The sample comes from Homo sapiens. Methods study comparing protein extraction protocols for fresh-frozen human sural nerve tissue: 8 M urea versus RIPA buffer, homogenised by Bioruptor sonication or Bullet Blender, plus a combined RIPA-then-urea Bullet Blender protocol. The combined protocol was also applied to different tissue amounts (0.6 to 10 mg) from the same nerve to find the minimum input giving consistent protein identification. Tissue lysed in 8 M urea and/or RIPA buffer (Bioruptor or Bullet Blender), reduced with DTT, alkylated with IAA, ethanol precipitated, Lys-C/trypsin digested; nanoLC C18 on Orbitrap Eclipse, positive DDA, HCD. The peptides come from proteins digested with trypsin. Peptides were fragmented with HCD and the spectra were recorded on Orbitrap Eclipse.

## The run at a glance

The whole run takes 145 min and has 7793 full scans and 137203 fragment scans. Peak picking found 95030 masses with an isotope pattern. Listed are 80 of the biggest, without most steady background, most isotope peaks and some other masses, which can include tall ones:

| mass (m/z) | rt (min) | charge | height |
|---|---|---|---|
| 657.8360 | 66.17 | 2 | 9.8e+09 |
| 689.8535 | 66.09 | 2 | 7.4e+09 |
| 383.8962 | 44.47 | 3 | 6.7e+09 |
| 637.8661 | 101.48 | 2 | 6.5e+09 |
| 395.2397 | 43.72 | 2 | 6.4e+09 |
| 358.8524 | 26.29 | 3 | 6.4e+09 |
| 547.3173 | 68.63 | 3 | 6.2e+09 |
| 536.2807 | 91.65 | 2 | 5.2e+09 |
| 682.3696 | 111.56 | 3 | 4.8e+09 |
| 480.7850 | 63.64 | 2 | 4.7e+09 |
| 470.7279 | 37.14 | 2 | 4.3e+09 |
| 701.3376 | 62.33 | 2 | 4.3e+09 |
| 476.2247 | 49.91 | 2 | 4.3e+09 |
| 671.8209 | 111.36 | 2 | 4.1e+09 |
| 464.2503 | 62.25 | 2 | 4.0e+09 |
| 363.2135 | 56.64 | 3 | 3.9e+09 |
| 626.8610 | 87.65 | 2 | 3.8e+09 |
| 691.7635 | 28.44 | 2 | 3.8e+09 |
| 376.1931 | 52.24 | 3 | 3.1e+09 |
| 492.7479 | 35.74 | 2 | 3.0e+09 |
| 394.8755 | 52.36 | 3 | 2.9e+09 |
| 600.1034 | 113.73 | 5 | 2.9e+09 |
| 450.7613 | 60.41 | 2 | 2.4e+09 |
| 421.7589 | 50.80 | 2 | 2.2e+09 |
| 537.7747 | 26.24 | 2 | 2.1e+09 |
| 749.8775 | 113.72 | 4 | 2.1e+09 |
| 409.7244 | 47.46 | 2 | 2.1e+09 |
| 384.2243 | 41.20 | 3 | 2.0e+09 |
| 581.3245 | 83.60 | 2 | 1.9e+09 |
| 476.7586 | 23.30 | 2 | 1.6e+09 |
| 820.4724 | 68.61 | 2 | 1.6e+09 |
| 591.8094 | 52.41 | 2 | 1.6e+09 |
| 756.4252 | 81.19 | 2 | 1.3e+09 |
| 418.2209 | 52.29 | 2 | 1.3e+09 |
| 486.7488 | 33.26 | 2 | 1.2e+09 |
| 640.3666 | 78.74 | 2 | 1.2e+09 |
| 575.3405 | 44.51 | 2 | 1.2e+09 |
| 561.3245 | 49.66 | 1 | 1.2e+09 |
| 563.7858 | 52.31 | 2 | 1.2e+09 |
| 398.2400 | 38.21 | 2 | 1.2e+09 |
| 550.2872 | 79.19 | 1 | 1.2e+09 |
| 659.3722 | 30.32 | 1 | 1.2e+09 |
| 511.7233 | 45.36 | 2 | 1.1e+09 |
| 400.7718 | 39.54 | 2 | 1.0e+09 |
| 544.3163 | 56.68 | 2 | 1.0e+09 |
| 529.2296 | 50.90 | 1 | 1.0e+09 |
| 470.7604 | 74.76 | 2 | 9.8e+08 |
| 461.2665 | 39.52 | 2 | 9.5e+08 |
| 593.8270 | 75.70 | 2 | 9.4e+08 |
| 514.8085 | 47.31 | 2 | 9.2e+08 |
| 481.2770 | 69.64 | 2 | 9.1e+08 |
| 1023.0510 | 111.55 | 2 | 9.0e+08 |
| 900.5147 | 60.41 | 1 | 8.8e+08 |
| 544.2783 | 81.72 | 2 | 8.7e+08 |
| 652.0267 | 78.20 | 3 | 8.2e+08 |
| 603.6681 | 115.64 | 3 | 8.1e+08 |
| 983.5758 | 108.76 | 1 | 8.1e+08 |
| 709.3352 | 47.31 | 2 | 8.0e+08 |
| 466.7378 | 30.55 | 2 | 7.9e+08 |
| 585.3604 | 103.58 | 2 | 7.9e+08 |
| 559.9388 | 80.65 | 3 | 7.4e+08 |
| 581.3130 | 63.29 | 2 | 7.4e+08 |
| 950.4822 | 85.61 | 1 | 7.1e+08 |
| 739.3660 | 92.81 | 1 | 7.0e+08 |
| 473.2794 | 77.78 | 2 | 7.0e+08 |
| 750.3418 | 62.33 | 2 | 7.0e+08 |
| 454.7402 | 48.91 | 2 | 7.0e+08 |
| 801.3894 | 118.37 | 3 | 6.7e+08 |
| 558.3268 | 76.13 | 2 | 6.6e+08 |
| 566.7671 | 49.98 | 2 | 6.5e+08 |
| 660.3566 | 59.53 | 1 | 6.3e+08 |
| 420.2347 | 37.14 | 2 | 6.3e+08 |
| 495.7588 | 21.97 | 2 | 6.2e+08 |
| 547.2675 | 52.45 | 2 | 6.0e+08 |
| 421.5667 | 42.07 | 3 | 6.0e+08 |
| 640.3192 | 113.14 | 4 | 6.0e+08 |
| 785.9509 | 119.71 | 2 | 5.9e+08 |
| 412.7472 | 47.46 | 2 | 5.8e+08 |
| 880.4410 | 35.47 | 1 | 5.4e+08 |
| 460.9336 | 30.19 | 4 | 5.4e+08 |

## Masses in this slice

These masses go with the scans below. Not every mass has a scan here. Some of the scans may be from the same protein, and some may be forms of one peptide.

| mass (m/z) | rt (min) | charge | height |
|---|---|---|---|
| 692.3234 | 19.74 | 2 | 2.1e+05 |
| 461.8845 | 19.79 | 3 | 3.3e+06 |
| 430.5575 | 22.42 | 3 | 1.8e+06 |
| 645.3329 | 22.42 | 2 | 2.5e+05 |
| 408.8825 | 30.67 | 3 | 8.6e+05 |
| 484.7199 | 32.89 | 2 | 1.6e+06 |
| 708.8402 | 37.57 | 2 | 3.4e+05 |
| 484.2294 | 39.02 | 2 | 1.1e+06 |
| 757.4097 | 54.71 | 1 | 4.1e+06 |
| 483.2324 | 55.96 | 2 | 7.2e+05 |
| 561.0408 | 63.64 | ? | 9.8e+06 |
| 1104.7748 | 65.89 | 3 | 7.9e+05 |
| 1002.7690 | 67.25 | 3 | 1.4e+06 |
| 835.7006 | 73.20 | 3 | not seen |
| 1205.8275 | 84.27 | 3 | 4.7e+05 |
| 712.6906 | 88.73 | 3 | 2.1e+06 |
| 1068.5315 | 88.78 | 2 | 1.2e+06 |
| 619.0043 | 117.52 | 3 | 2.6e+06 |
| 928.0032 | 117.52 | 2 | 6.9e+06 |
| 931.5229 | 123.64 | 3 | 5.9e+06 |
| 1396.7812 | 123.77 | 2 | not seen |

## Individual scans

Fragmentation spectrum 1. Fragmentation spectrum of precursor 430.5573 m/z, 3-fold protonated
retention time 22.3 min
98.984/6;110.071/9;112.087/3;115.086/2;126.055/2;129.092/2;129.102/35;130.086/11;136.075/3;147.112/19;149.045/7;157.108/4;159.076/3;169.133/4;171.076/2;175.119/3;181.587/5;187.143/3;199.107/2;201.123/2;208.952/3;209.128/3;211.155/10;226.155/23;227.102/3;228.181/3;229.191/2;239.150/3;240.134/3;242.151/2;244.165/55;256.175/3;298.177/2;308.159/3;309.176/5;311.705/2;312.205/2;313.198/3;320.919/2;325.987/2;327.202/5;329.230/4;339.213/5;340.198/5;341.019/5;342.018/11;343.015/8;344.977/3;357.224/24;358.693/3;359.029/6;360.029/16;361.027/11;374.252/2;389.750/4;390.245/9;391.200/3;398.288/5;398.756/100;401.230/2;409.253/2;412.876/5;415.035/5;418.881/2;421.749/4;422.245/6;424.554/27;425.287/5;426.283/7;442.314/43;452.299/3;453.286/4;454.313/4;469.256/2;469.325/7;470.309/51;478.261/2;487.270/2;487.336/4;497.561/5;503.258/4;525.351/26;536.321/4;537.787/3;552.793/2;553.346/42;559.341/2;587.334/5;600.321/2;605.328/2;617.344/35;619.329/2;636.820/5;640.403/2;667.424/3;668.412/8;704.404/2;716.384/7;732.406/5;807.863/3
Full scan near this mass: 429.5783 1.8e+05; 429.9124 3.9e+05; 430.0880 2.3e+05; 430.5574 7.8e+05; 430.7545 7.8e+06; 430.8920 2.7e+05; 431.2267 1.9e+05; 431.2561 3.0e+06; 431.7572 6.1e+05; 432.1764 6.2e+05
Top hit: QSTEKPEETLK
Confidence in the match: 90%
Peaks accounted for: y1-18 at 129.102; y1-17 at 130.086; y1 at 147.112; y6(2+) at 358.693; precursor-18(3+) at 424.554; y8-18(2+) at 478.261; y8(2+) at 487.270; y9(2+) at 537.787; y5 at 619.329; y6 at 716.384

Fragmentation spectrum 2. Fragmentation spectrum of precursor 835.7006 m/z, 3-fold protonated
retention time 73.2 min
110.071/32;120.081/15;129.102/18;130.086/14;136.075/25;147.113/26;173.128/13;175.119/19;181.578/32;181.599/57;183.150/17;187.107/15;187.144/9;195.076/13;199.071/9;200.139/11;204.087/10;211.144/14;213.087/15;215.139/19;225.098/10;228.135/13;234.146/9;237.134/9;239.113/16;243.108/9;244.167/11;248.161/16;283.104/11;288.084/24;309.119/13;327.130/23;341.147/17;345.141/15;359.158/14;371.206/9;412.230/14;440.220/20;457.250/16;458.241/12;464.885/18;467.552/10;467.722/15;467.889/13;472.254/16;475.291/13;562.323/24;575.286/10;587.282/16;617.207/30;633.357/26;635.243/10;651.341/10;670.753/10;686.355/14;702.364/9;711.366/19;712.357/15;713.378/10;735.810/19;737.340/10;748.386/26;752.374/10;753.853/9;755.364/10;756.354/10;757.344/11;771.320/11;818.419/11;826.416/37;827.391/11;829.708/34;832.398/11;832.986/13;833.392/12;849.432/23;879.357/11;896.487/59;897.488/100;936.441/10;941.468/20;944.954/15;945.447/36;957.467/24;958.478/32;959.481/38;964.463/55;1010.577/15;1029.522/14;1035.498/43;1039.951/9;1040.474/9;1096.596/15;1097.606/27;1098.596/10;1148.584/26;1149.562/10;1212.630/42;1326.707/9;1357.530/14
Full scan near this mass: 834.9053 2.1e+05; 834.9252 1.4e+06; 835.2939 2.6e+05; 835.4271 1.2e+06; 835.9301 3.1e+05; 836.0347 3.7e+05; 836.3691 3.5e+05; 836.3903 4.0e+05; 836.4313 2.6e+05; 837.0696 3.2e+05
Top hit: GDDVDDPENQNSALADTDASGGLTK
Confidence in the match: 99%
Peaks accounted for: y1-18 at 129.102; y1-17 at 130.086; y1 at 147.113; internal GGL at 228.135; y2 at 248.161; b3 at 288.084; internal PEN at 341.147; y5 at 475.291; y6 at 562.323; b6 at 617.207; y7 at 633.357; y8 at 748.386; precursor-18(3+) at 829.708; y9 at 849.432; y19-17(2+) at 936.441; y19(2+) at 944.954; y10 at 964.463; y11 at 1035.498; y12 at 1148.584; b13 at 1357.530
Probably mixed in: ETNLDSLPLVDTHSK/2 at m/z 834.93, with y2 at 234.146; b3 at 345.141; y3 at 371.206; y4 at 472.254; y5 at 587.282; y8 at 896.487

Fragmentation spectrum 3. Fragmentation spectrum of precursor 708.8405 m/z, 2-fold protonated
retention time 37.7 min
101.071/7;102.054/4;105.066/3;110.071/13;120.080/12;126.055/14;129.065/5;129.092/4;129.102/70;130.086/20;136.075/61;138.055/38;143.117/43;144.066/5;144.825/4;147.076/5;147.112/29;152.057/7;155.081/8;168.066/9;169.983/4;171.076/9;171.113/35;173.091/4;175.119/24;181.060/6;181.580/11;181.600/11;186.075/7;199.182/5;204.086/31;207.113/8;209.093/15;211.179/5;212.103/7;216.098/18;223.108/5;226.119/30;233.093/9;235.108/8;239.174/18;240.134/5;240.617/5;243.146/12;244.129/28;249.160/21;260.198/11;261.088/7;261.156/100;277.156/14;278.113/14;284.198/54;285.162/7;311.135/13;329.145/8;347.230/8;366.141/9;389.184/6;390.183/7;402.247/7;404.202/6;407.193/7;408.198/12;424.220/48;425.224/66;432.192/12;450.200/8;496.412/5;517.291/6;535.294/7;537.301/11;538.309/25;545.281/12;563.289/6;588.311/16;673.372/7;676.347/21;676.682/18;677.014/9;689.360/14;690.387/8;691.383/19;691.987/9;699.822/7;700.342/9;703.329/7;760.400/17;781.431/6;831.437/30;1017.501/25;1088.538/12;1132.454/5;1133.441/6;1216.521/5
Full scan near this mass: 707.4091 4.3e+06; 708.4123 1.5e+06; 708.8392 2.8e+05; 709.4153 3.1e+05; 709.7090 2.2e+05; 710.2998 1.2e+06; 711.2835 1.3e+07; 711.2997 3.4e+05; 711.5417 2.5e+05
Top hit: EAQAGEAATGEGGLR
Confidence in the match: 90%
Peaks accounted for: Imm-Q at 101.071; a1 at 102.054; a2 at 173.091; y1 at 175.119; b3-18 at 311.135; b3 at 329.145; y4 at 402.247; y6 at 588.311; y7 at 689.360; y8 at 760.400; y9 at 831.437; y11 at 1017.501; y12 at 1088.538

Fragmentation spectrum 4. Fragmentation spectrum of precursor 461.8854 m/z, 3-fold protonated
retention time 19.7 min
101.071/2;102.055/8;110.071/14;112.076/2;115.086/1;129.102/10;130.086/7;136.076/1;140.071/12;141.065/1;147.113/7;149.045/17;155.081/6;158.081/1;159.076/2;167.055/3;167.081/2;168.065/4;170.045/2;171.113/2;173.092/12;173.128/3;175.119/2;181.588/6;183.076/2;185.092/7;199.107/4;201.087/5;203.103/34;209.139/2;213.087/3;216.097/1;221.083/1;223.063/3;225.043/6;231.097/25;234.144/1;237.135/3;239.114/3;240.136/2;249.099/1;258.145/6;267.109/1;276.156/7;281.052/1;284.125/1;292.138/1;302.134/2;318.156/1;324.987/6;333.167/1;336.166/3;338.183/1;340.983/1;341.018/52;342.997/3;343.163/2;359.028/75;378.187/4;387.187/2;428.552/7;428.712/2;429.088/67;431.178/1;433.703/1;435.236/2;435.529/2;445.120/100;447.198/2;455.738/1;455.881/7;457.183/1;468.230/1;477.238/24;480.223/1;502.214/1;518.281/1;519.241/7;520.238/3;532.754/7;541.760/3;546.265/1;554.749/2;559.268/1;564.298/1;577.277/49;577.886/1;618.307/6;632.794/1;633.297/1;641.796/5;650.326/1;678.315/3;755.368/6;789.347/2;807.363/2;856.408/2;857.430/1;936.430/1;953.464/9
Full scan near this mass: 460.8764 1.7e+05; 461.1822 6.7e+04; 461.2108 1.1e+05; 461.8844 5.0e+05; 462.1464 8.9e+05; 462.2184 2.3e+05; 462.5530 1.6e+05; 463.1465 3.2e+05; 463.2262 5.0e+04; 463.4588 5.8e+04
Top hit: TEAEPTHVNEEK
Confidence in the match: 99%
Peaks accounted for: Imm-E at 102.055; Imm-H at 110.071; y1-18 at 129.102; y1-17 at 130.086; y1 at 147.113; y3(2+) at 203.103; b2-18 at 213.087; b2 at 231.097; y2-18 at 258.145; y2 at 276.156; b3-18 at 284.125; b3 at 302.134; internal PTH-18 at 318.156; internal PTH at 336.166; internal THV at 338.183; internal VNE at 343.163; y6(2+) at 378.187; y3-18 at 387.187; y7(2+) at 428.712; b4 at 431.178; internal PTHV at 435.236; precursor-18(3+) at 455.881; y8-18(2+) at 468.230; y8(2+) at 477.238; internal HVNE at 480.223; y4-17 at 502.214; y4 at 519.241; y9-18(2+) at 532.754; y9(2+) at 541.760; b10(2+) at 554.749; y10(2+) at 577.277; y5 at 618.307; y11-18(2+) at 632.794; y11-18(2+) 13C at 633.297; y11(2+) at 641.796; y6 at 755.368; y7 at 856.408; y8 at 953.464

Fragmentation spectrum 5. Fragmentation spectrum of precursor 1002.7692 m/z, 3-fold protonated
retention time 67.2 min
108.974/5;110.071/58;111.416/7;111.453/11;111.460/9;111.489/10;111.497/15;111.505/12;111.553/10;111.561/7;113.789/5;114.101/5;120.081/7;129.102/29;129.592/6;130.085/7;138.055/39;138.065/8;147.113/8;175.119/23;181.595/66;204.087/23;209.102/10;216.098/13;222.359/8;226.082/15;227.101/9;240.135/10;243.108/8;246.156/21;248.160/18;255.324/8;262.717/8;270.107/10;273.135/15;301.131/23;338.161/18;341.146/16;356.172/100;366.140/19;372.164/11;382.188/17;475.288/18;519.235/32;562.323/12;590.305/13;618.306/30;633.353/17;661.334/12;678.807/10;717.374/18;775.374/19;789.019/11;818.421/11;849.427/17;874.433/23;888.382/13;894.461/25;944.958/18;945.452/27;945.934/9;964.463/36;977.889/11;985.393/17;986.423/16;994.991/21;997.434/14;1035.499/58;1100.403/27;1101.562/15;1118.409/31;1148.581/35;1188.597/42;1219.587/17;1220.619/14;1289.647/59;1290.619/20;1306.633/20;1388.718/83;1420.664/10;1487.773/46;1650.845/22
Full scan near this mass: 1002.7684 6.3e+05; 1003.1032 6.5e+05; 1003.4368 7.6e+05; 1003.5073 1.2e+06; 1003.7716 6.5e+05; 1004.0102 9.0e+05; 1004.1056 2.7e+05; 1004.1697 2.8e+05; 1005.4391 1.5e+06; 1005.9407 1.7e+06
Against scan 2, this peptide measures about 501.21 Da heavier. Recurring here: that scan's y5, y6, y7, y9, y10, y11, y12 and y19(2+). Shifted by that mass: scan 2's b6 to 1118.409 (b10 here).
Top hit: EDEKGDDVDDPENQNSALADTDASGGLTK
Confidence in the match: 90%
Peaks accounted for: y1-18 at 129.102; y1-17 at 130.085; y1 at 147.113; internal ASG at 216.098; y2 at 248.160; internal PEN at 341.146; y5 at 475.288; y6 at 562.323; y7 at 633.353; y9 at 849.427; y19(2+) at 944.958; y19(2+) 13C at 945.452; y10 at 964.463; b18-17(2+) at 977.889; b9-18 at 985.393; b18(2+) at 986.423; y11 at 1035.499; b10-18 at 1100.403; b10 at 1118.409; y12 at 1148.581; y14-17 at 1289.647; y14 at 1306.633; y15 at 1420.664

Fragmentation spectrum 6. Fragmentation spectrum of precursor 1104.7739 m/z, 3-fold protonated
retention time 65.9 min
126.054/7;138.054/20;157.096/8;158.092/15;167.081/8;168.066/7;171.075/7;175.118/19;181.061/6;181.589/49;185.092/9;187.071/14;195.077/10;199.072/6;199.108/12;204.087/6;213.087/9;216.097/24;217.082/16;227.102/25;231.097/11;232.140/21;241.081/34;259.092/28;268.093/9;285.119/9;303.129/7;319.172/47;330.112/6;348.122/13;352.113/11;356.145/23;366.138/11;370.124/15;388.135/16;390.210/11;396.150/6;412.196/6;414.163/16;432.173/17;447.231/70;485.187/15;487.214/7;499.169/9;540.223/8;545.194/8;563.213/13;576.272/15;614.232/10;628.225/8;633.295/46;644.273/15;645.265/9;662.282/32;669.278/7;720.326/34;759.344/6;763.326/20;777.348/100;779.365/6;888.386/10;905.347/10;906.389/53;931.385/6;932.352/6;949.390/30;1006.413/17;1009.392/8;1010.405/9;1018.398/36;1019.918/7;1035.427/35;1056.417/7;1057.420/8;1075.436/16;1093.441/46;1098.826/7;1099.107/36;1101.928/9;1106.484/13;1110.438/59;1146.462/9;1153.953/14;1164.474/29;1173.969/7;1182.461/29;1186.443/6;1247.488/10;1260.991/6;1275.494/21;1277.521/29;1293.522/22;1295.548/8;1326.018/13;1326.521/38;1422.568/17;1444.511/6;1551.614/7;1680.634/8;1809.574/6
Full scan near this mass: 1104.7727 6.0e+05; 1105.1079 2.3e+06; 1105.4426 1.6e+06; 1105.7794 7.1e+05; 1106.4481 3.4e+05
Top hit: SQSEMVTGEGSPSPEEEEEEEEEGSGEGASGR
Confidence in the match: 99%
Peaks accounted for: internal SP-28 at 157.096; y1-17 at 158.092; internal SP-18 at 167.081; y1 at 175.118; internal SP at 185.092; internal GE at 187.071; b2-17 at 199.072; internal PE-28 at 199.108; b2 at 216.097; internal SE at 217.082; internal PE at 227.102; internal EE-28 at 231.097; y2 at 232.140; internal EE-18 at 241.081; internal EE at 259.092; b3-18 at 285.119; b3 at 303.129; y3 at 319.172; internal SEM-18 at 330.112; internal SEM at 348.122; internal PEE at 356.145; internal EEE-18 at 370.124; internal EEE at 388.135; y4 at 390.210; b4-18 at 414.163; b4 at 432.173; y5 at 447.231; internal PEEE at 485.187; b5-18 at 545.194; b5 at 563.213; y6 at 576.272; internal PEEEE at 614.232; y7 at 633.295; b6-18 at 644.273; b6 at 662.282; y8 at 720.326; y9-18 at 759.344; b7 at 763.326; y9 at 777.348; y10-18 at 888.386; y17(2+) at 905.347; y10 at 906.389; b9-18 at 931.385; b9 at 949.390; b10 at 1006.413; y19-18(2+) at 1009.392; y19(2+) at 1018.398; y11 at 1035.427; b11-18 at 1075.436; b11 at 1093.441; precursor-17(3+) at 1099.107; y21-17(2+) at 1101.928; y21(2+) at 1110.438; y12-18 at 1146.462; y22(2+) at 1153.953; y12 at 1164.474; y23(2+) at 1182.461; y25(2+) at 1275.494; b13 at 1277.521; y13 at 1293.522; y26(2+) at 1326.018; y26(2+) 13C at 1326.521; y14 at 1422.568; y15 at 1551.614; y16 at 1680.634

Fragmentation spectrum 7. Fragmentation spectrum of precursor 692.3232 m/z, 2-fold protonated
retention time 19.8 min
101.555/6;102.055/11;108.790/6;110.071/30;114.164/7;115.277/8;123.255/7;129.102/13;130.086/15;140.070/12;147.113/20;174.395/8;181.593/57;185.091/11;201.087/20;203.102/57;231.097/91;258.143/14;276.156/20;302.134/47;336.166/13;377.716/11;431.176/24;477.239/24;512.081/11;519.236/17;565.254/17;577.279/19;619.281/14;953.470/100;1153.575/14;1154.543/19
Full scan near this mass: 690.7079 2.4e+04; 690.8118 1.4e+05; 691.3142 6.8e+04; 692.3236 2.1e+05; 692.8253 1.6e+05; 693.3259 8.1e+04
The same neutral mass as scan 4, in a different charge state and at about the same time. Recurring here: scan 4's b3, b4, y1, y2, y4, y8, y8(2+) and y10(2+).
Top hit: TEAEPTHVNEEK
Confidence in the match: 99%
Peaks accounted for: Imm-E at 102.055; Imm-H at 110.071; y1-18 at 129.102; y1-17 at 130.086; y1 at 147.113; internal EA at 201.087; a2 at 203.102; b2 at 231.097; y2-18 at 258.143; y2 at 276.156; b3 at 302.134; internal PTH at 336.166; b4 at 431.176; y8(2+) at 477.239; y4 at 519.236; y10(2+) at 577.279; y8 at 953.470

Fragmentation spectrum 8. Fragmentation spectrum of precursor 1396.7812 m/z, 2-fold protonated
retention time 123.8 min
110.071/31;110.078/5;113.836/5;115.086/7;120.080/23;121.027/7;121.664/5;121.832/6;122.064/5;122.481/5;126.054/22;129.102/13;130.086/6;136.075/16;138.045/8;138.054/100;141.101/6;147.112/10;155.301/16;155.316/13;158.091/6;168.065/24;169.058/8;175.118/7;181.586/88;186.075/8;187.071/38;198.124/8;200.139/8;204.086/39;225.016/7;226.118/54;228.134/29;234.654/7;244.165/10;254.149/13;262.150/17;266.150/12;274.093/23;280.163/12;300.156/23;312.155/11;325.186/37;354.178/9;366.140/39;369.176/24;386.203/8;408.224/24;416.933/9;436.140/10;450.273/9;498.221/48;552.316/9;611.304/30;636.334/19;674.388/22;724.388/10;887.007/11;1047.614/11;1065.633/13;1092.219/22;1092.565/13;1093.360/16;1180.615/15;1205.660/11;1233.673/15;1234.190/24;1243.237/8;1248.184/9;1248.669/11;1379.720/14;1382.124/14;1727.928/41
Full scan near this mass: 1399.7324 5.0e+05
Top hit: VQVPQVTLSLPGAQVAGGELLVGEGVFK
Confidence in the match: 90%
Peaks accounted for: Imm-F at 120.080; y1-18 at 129.102; y1-17 at 130.086; y1 at 147.112; a2 at 200.139; b2 at 228.134; y4 at 450.273; b5 at 552.316; y6 at 636.334; b10-18 at 1047.614; b10 at 1065.633; y25(2+) at 1233.673; y18 at 1727.928

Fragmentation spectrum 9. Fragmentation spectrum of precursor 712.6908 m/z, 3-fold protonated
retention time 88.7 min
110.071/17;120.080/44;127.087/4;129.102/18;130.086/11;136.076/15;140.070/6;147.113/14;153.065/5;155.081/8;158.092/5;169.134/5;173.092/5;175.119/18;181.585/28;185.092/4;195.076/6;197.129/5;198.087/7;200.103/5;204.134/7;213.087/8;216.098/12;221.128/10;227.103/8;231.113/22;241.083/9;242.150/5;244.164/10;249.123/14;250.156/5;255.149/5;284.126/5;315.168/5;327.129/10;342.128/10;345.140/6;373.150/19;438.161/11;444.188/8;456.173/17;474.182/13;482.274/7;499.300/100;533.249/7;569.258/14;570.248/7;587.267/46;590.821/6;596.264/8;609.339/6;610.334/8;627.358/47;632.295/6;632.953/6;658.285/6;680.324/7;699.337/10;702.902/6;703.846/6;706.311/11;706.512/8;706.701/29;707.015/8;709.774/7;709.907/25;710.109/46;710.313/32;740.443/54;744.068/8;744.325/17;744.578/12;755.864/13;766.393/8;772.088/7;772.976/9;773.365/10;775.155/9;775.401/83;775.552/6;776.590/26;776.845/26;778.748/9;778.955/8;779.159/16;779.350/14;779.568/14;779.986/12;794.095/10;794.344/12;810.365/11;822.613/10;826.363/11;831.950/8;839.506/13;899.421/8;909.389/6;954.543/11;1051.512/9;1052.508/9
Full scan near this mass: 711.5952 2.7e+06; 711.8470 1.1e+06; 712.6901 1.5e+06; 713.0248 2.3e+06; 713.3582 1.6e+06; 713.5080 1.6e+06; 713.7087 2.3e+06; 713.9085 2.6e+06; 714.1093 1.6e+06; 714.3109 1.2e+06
Top hit: EESQLPGTGGPEDVLQPVQR
Confidence in the match: 99%
Peaks accounted for: y1-17 at 158.092; y1 at 175.119; internal GTG-18 at 198.087; internal GTG at 216.098; b2-18 at 241.083; y4(2+) at 250.156; internal GPE at 284.126; internal ESQ-18 at 327.129; internal PED at 342.128; internal ESQ at 345.140; b4-18 at 456.173; b4 at 474.182; y4-17 at 482.274; y4 at 499.300; b5-18 at 569.258; b5-17 at 570.248; b5 at 587.267; y10(2+) at 590.821; y5-17 at 610.334; y5 at 627.358; precursor-17(3+) at 707.015; y6 at 740.443; y15-18(2+) at 766.393; y15(2+) at 775.401; y16(2+) at 831.950; y7 at 839.506; b9 at 899.421; y8 at 954.543

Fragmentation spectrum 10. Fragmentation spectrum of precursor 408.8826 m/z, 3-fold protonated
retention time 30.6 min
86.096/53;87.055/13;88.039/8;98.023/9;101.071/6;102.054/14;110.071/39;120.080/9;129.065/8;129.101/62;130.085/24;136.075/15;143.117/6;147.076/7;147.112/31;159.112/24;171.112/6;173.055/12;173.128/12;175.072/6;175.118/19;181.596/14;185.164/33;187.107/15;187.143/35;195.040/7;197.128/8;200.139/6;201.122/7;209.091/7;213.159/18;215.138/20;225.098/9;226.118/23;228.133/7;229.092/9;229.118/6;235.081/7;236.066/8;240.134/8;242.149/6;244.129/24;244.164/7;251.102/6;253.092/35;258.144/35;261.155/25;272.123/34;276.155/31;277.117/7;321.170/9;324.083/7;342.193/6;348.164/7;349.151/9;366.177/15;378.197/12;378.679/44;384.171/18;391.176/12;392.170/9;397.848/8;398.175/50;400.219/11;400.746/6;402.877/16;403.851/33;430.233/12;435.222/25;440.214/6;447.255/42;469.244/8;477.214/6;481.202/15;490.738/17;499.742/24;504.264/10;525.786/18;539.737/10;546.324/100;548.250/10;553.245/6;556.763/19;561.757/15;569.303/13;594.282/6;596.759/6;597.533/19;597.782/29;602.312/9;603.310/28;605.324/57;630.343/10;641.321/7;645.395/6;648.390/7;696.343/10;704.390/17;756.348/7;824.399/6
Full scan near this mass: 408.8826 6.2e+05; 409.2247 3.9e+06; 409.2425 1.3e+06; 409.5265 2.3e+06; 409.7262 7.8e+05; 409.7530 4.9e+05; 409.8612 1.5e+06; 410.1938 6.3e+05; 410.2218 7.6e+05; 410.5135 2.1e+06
Top hit: SSILQHERPAS
Confidence in the match: 75%
Peaks accounted for: Imm-L/I at 86.096; y1-18 at 88.039; Imm-Q at 101.071; Imm-E at 102.054; Imm-H at 110.071; a2 at 147.076; b2 at 175.072; precursor-18(3+) at 402.877; y4 at 430.233; y8(2+) at 469.244; y9(2+) at 525.786; y10(2+) at 569.303; y6 at 696.343; y7 at 824.399

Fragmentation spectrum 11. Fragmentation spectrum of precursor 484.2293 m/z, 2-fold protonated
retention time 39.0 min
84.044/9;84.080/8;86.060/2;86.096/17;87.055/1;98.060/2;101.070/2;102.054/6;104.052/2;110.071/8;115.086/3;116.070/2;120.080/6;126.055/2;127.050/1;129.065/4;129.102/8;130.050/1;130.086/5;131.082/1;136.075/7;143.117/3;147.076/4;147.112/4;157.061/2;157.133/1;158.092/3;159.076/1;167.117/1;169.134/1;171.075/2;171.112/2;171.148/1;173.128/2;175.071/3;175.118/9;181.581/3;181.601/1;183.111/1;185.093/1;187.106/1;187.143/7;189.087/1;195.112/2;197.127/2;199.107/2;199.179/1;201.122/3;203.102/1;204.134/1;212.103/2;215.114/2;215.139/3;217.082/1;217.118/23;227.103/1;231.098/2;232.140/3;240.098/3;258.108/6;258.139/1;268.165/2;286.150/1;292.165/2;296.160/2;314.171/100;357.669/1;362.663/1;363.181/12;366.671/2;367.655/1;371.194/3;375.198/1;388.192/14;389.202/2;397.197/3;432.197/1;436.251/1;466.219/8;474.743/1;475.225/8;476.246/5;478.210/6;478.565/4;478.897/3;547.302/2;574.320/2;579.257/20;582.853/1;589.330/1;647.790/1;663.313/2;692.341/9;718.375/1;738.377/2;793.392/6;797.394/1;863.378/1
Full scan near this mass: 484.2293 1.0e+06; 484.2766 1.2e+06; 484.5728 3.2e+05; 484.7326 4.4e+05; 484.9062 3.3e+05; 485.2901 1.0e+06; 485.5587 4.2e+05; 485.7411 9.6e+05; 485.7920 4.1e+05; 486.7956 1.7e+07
Top hit: SSTLTDMGR
Confidence in the match: 99%
Peaks accounted for: Imm-L/I at 86.096; Imm-M at 104.052; a2 at 147.076; b2-18 at 157.061; y1-17 at 158.092; b2 at 175.071; y1 at 175.118; y2-17 at 215.114; y4-17(2+) at 231.098; y2 at 232.140; b3-18 at 258.108; y3 at 363.181; b4-18 at 371.194; y7-18(2+) at 388.192; b4 at 389.202; y7(2+) at 397.197; y8-17(2+) at 432.197; precursor-18(2+) at 475.225; y4 at 478.210; y5 at 579.257; y6 at 692.341; y7 at 793.392

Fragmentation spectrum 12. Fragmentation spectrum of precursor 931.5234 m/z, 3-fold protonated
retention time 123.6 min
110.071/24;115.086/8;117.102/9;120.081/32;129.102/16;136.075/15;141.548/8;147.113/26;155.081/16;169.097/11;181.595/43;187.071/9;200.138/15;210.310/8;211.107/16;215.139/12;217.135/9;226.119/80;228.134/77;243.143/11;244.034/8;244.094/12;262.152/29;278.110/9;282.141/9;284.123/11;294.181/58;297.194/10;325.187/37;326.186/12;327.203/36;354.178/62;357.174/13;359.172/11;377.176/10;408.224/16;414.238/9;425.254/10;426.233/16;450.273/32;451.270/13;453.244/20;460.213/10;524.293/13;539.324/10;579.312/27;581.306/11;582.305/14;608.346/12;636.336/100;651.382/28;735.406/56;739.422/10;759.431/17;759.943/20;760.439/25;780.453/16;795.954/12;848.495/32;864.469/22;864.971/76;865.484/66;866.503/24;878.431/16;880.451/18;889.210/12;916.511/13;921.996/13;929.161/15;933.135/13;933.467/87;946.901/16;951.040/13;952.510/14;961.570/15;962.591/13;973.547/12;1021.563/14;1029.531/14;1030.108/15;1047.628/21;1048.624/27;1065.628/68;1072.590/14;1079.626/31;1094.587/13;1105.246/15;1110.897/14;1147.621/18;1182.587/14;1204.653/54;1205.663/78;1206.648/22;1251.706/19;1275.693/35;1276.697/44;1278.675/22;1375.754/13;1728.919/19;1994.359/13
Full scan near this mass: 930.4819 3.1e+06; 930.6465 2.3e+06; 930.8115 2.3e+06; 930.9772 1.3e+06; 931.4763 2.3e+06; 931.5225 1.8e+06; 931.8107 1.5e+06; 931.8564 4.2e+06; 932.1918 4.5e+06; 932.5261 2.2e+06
Same neutral mass as scan 8, in a different charge state and at about the same time. Shared peaks include that scan's b2, b10, y1, y4 and y6.
Top hit: VQVPQVTLSLPGAQVAGGELLVGEGVFK
Confidence in the match: 99%
Peaks accounted for: Imm-F at 120.081; y1-18 at 129.102; y1 at 147.113; a2 at 200.138; b2-17 at 211.107; internal PGA at 226.119; b2 at 228.134; internal GGE at 244.094; y2 at 294.181; internal QVP at 325.187; b3 at 327.203; internal PGAQ at 354.178; internal GGEL at 357.174; internal PQVT at 426.233; y4 at 450.273; internal QVPQ at 453.244; y5 at 579.312; y6 at 636.336; b6 at 651.382; y7 at 735.406; y8 at 848.495; y18(2+) at 864.469; y9 at 961.570; b10-18 at 1047.628; b10-18 13C at 1048.624; b10 at 1065.628; y12 at 1204.653; y12 13C at 1205.663; y13 at 1275.693; y13 13C at 1276.697

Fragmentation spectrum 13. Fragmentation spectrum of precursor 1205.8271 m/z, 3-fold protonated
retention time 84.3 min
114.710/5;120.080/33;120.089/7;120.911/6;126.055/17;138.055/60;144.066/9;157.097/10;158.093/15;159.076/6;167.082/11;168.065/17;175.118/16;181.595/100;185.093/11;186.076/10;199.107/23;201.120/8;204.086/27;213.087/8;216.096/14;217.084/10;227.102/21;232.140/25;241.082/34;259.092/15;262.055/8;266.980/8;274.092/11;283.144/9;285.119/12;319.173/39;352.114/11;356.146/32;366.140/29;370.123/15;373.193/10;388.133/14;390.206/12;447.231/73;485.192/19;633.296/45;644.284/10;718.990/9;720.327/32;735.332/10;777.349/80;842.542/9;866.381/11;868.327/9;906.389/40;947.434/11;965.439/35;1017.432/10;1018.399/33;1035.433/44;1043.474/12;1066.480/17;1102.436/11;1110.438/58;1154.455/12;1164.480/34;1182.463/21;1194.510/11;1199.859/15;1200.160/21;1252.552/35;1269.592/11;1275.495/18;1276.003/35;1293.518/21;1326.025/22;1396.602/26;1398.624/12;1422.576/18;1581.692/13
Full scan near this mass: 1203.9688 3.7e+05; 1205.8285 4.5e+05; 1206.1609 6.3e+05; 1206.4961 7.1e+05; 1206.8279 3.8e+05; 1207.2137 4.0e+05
Compared with scan 6, this peptide measures about 303.16 Da heavier. Shared peaks include scan 6's y11, y12, y13, y19(2+), y21(2+), y23(2+), y25(2+) and y26(2+). Moved by the same mass: scan 6's b4 to 735.332 (b7 here), b6 to 965.439 (b9 here), b7 to 1066.480 (b10 here), b9 to 1252.552 (b12 here), b11 to 1396.602 (b14 here).
Top hit: VGFSQSEMVTGEGSPSPEEEEEEEEEGSGEGASGR
Confidence in the match: 99%
Peaks accounted for: Imm-F at 120.080; b2 at 157.097; y1-17 at 158.093; internal TG at 159.076; internal SP-18 at 167.082; y1 at 175.118; internal SP at 185.093; internal PE-28 at 199.107; internal SQ at 216.096; internal PE at 227.102; y2 at 232.140; internal EE-18 at 241.082; internal EE at 259.092; y3 at 319.173; internal PEE at 356.146; internal EEE-18 at 370.123; internal EEE at 388.133; y4 at 390.206; y5 at 447.231; y7 at 633.296; y8 at 720.327; b7 at 735.332; y9 at 777.349; y10 at 906.389; b9-18 at 947.434; b9 at 965.439; y11-18 at 1017.432; y19(2+) at 1018.399; y11 at 1035.433; b10 at 1066.480; y21(2+) at 1110.438; y12 at 1164.480; y23(2+) at 1182.463; precursor-17(3+) at 1200.160; b12 at 1252.552; y25(2+) at 1275.495; y25(2+) 13C at 1276.003; y13 at 1293.518; y26(2+) at 1326.025; b14 at 1396.602

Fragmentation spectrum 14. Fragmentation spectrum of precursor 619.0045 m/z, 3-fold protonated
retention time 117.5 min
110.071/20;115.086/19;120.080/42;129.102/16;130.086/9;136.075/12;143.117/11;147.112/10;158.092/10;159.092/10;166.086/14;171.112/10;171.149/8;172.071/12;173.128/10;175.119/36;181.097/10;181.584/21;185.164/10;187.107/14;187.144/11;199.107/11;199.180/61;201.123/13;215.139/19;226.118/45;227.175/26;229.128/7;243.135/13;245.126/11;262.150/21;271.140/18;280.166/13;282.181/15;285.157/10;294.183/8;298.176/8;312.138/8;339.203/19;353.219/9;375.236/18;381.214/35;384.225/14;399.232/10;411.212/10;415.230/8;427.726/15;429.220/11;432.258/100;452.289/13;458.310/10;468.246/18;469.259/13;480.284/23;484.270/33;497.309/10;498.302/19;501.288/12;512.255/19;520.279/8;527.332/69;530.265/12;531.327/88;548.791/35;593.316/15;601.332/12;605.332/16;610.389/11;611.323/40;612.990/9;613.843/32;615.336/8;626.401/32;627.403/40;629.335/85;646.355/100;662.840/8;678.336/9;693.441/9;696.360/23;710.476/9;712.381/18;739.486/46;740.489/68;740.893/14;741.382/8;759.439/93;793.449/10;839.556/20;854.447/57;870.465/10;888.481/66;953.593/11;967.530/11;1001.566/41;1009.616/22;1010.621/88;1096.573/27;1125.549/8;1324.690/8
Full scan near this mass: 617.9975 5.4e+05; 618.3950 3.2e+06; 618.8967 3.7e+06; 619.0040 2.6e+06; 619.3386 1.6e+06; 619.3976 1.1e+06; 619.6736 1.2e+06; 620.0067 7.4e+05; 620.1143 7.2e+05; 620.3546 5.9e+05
Top hit: MPTVTVPQLELDVGLSR
Confidence in the match: 85%
Could also be: PMTVTVPQLELDVGLSR (15%)
The order of two neighbouring residues is in doubt.
Peaks accounted for, taking the likeliest candidate: internal GL-28 at 143.117; y1-17 at 158.092; internal GL at 171.112; internal TV-28 at 173.128; y1 at 175.119; internal PT-18 at 181.097; internal PT at 199.107; internal TV at 201.123; internal LE-28 at 215.139; internal PQ at 226.118; internal LE at 243.135; y2-17 at 245.126; y2 at 262.150; internal PTV-18 at 280.166; internal PTV at 298.176; b3-18 at 312.138; internal PQL at 339.203; y3 at 375.236; b4-18 at 411.212; y4-17 at 415.230; b4 at 429.220; y4 at 432.258; internal PQLE at 468.246; y9(2+) at 501.288; b5-18 at 512.255; b5 at 530.265; y5 at 531.327; y11-17(2+) at 605.332; b6-18 at 611.323; y11(2+) at 613.843; b6 at 629.335; y6 at 646.355; internal PQLELD at 696.360; y7 at 759.439; b8 at 854.447; y8-18 at 870.465; y8 at 888.481; b9 at 967.530; y9 at 1001.566; b10 at 1096.573; b12 at 1324.690

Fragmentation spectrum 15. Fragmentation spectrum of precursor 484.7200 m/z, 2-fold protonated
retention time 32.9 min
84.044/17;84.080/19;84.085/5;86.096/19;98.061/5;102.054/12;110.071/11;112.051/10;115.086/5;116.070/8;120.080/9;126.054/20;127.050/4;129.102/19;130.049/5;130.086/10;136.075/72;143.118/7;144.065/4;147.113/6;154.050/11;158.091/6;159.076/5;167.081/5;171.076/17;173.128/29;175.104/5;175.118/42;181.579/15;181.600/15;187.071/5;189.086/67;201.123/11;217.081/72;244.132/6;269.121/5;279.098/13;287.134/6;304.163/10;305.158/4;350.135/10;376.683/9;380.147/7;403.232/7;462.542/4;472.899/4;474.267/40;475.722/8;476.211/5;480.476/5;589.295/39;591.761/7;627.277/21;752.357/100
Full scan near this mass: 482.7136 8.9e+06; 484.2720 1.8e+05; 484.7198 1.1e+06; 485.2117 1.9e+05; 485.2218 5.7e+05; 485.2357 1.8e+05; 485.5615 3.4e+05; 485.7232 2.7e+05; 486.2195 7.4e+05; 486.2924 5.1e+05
Top hit: SEYDAVER
Confidence in the match: 99%
Peaks accounted for: Imm-E-18 at 84.044; Imm-E at 102.054; Imm-Y at 136.075; y1-17 at 158.091; internal DA-28 at 159.076; y1 at 175.118; internal DA at 187.071; a2 at 189.086; b2 at 217.081; internal YD at 279.098; y2-17 at 287.134; y2 at 304.163; internal YDA at 350.135; y6(2+) at 376.683; b3 at 380.147; y3 at 403.232; y4 at 474.267; precursor-18(2+) at 475.722; precursor-17(2+) at 476.211; y5 at 589.295; y6 at 752.357

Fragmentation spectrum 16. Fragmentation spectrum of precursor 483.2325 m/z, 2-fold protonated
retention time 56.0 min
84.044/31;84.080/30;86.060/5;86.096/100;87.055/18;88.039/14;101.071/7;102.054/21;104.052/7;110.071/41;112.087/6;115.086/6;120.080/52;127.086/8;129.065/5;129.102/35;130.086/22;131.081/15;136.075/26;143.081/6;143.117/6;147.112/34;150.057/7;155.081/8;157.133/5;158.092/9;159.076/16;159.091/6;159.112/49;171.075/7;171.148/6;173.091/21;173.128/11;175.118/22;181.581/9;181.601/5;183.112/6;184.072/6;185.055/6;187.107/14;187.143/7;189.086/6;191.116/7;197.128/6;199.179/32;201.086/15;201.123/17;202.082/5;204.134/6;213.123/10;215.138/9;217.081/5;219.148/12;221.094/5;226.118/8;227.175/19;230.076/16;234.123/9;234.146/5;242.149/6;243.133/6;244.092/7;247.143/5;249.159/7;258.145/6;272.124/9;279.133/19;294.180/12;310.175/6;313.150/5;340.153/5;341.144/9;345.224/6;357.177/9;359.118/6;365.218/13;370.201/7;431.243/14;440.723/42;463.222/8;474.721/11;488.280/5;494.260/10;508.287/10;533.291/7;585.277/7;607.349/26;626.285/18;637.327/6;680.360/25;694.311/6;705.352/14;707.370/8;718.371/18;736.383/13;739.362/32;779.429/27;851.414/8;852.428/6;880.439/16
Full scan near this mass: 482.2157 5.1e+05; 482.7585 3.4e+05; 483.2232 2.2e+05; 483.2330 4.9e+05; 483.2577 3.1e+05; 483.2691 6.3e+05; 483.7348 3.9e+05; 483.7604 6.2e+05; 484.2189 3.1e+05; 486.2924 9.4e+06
Top hit: NDELEAFK
Confidence in the match: 99%
Peaks accounted for: Imm-E-18 at 84.044; Imm-K-17 at 84.080; Imm-L/I at 86.096; a1 at 87.055; Imm-D at 88.039; Imm-E at 102.054; Imm-F at 120.080; y1-18 at 129.102; y1-17 at 130.086; y1 at 147.112; a2 at 202.082; b2 at 230.076; y2 at 294.180; b3 at 359.118; y3 at 365.218; precursor-17(2+) at 474.721; y4 at 494.260; y5 at 607.349; y6-18 at 718.371; y6 at 736.383; y7 at 851.414

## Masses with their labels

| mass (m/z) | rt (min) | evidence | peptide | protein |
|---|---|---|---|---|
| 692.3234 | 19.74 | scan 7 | TEAEPTHVNEEK | AKAP12 |
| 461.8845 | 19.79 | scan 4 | TEAEPTHVNEEK | AKAP12 |
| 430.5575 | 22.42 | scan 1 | QSTEKPEETLK | AKAP12 |
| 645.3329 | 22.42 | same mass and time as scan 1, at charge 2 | QSTEKPEETLK | AKAP12 |
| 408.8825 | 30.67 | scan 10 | SSILQHERPAS (uncertain) | SORBS2, if the peptide is right |
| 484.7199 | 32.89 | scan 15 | SEYDAVER | AKAP12 |
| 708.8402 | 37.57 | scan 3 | EAQAGEAATGEGGLR | PRX |
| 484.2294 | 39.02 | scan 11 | SSTLTDMGR | SORBS2 |
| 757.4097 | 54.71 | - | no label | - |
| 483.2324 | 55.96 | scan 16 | NDELEAFK | CDC37 |
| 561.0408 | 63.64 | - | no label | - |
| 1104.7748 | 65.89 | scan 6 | SQSEMVTGEGSPSPEEEEEEEEEGSGEGASGR | PRX |
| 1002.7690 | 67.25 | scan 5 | EDEKGDDVDDPENQNSALADTDASGGLTK | AKAP12 |
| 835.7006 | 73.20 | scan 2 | GDDVDDPENQNSALADTDASGGLTK | AKAP12 |
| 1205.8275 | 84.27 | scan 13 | VGFSQSEMVTGEGSPSPEEEEEEEEEGSGEGASGR | PRX |
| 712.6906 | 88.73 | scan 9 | EESQLPGTGGPEDVLQPVQR | AKAP12 |
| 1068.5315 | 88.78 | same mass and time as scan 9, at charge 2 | EESQLPGTGGPEDVLQPVQR | AKAP12 |
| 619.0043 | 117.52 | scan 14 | MPTVTVPQLELDVGLSR | PRX |
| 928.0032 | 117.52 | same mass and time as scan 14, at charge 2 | MPTVTVPQLELDVGLSR | PRX |
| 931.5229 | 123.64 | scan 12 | VQVPQVTLSLPGAQVAGGELLVGEGVFK | PRX |
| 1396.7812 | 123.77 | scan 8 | VQVPQVTLSLPGAQVAGGELLVGEGVFK | PRX |

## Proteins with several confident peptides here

- Scans 1, 2, 4, 5, 7, 9 and 15: 6 peptides of A-kinase anchor protein 12 (AKAP12, Q02952). These scans cover residues 234-244, 850-857, 1052-1071, 1346-1357 and 1697-1725 of its 1782 residues.
- Scans 3, 6, 8, 12, 13 and 14: 5 peptides of Periaxin (PRX, Q9BXM0). These scans cover residues 1185-1244 and 1336-1370 of its 1461 residues.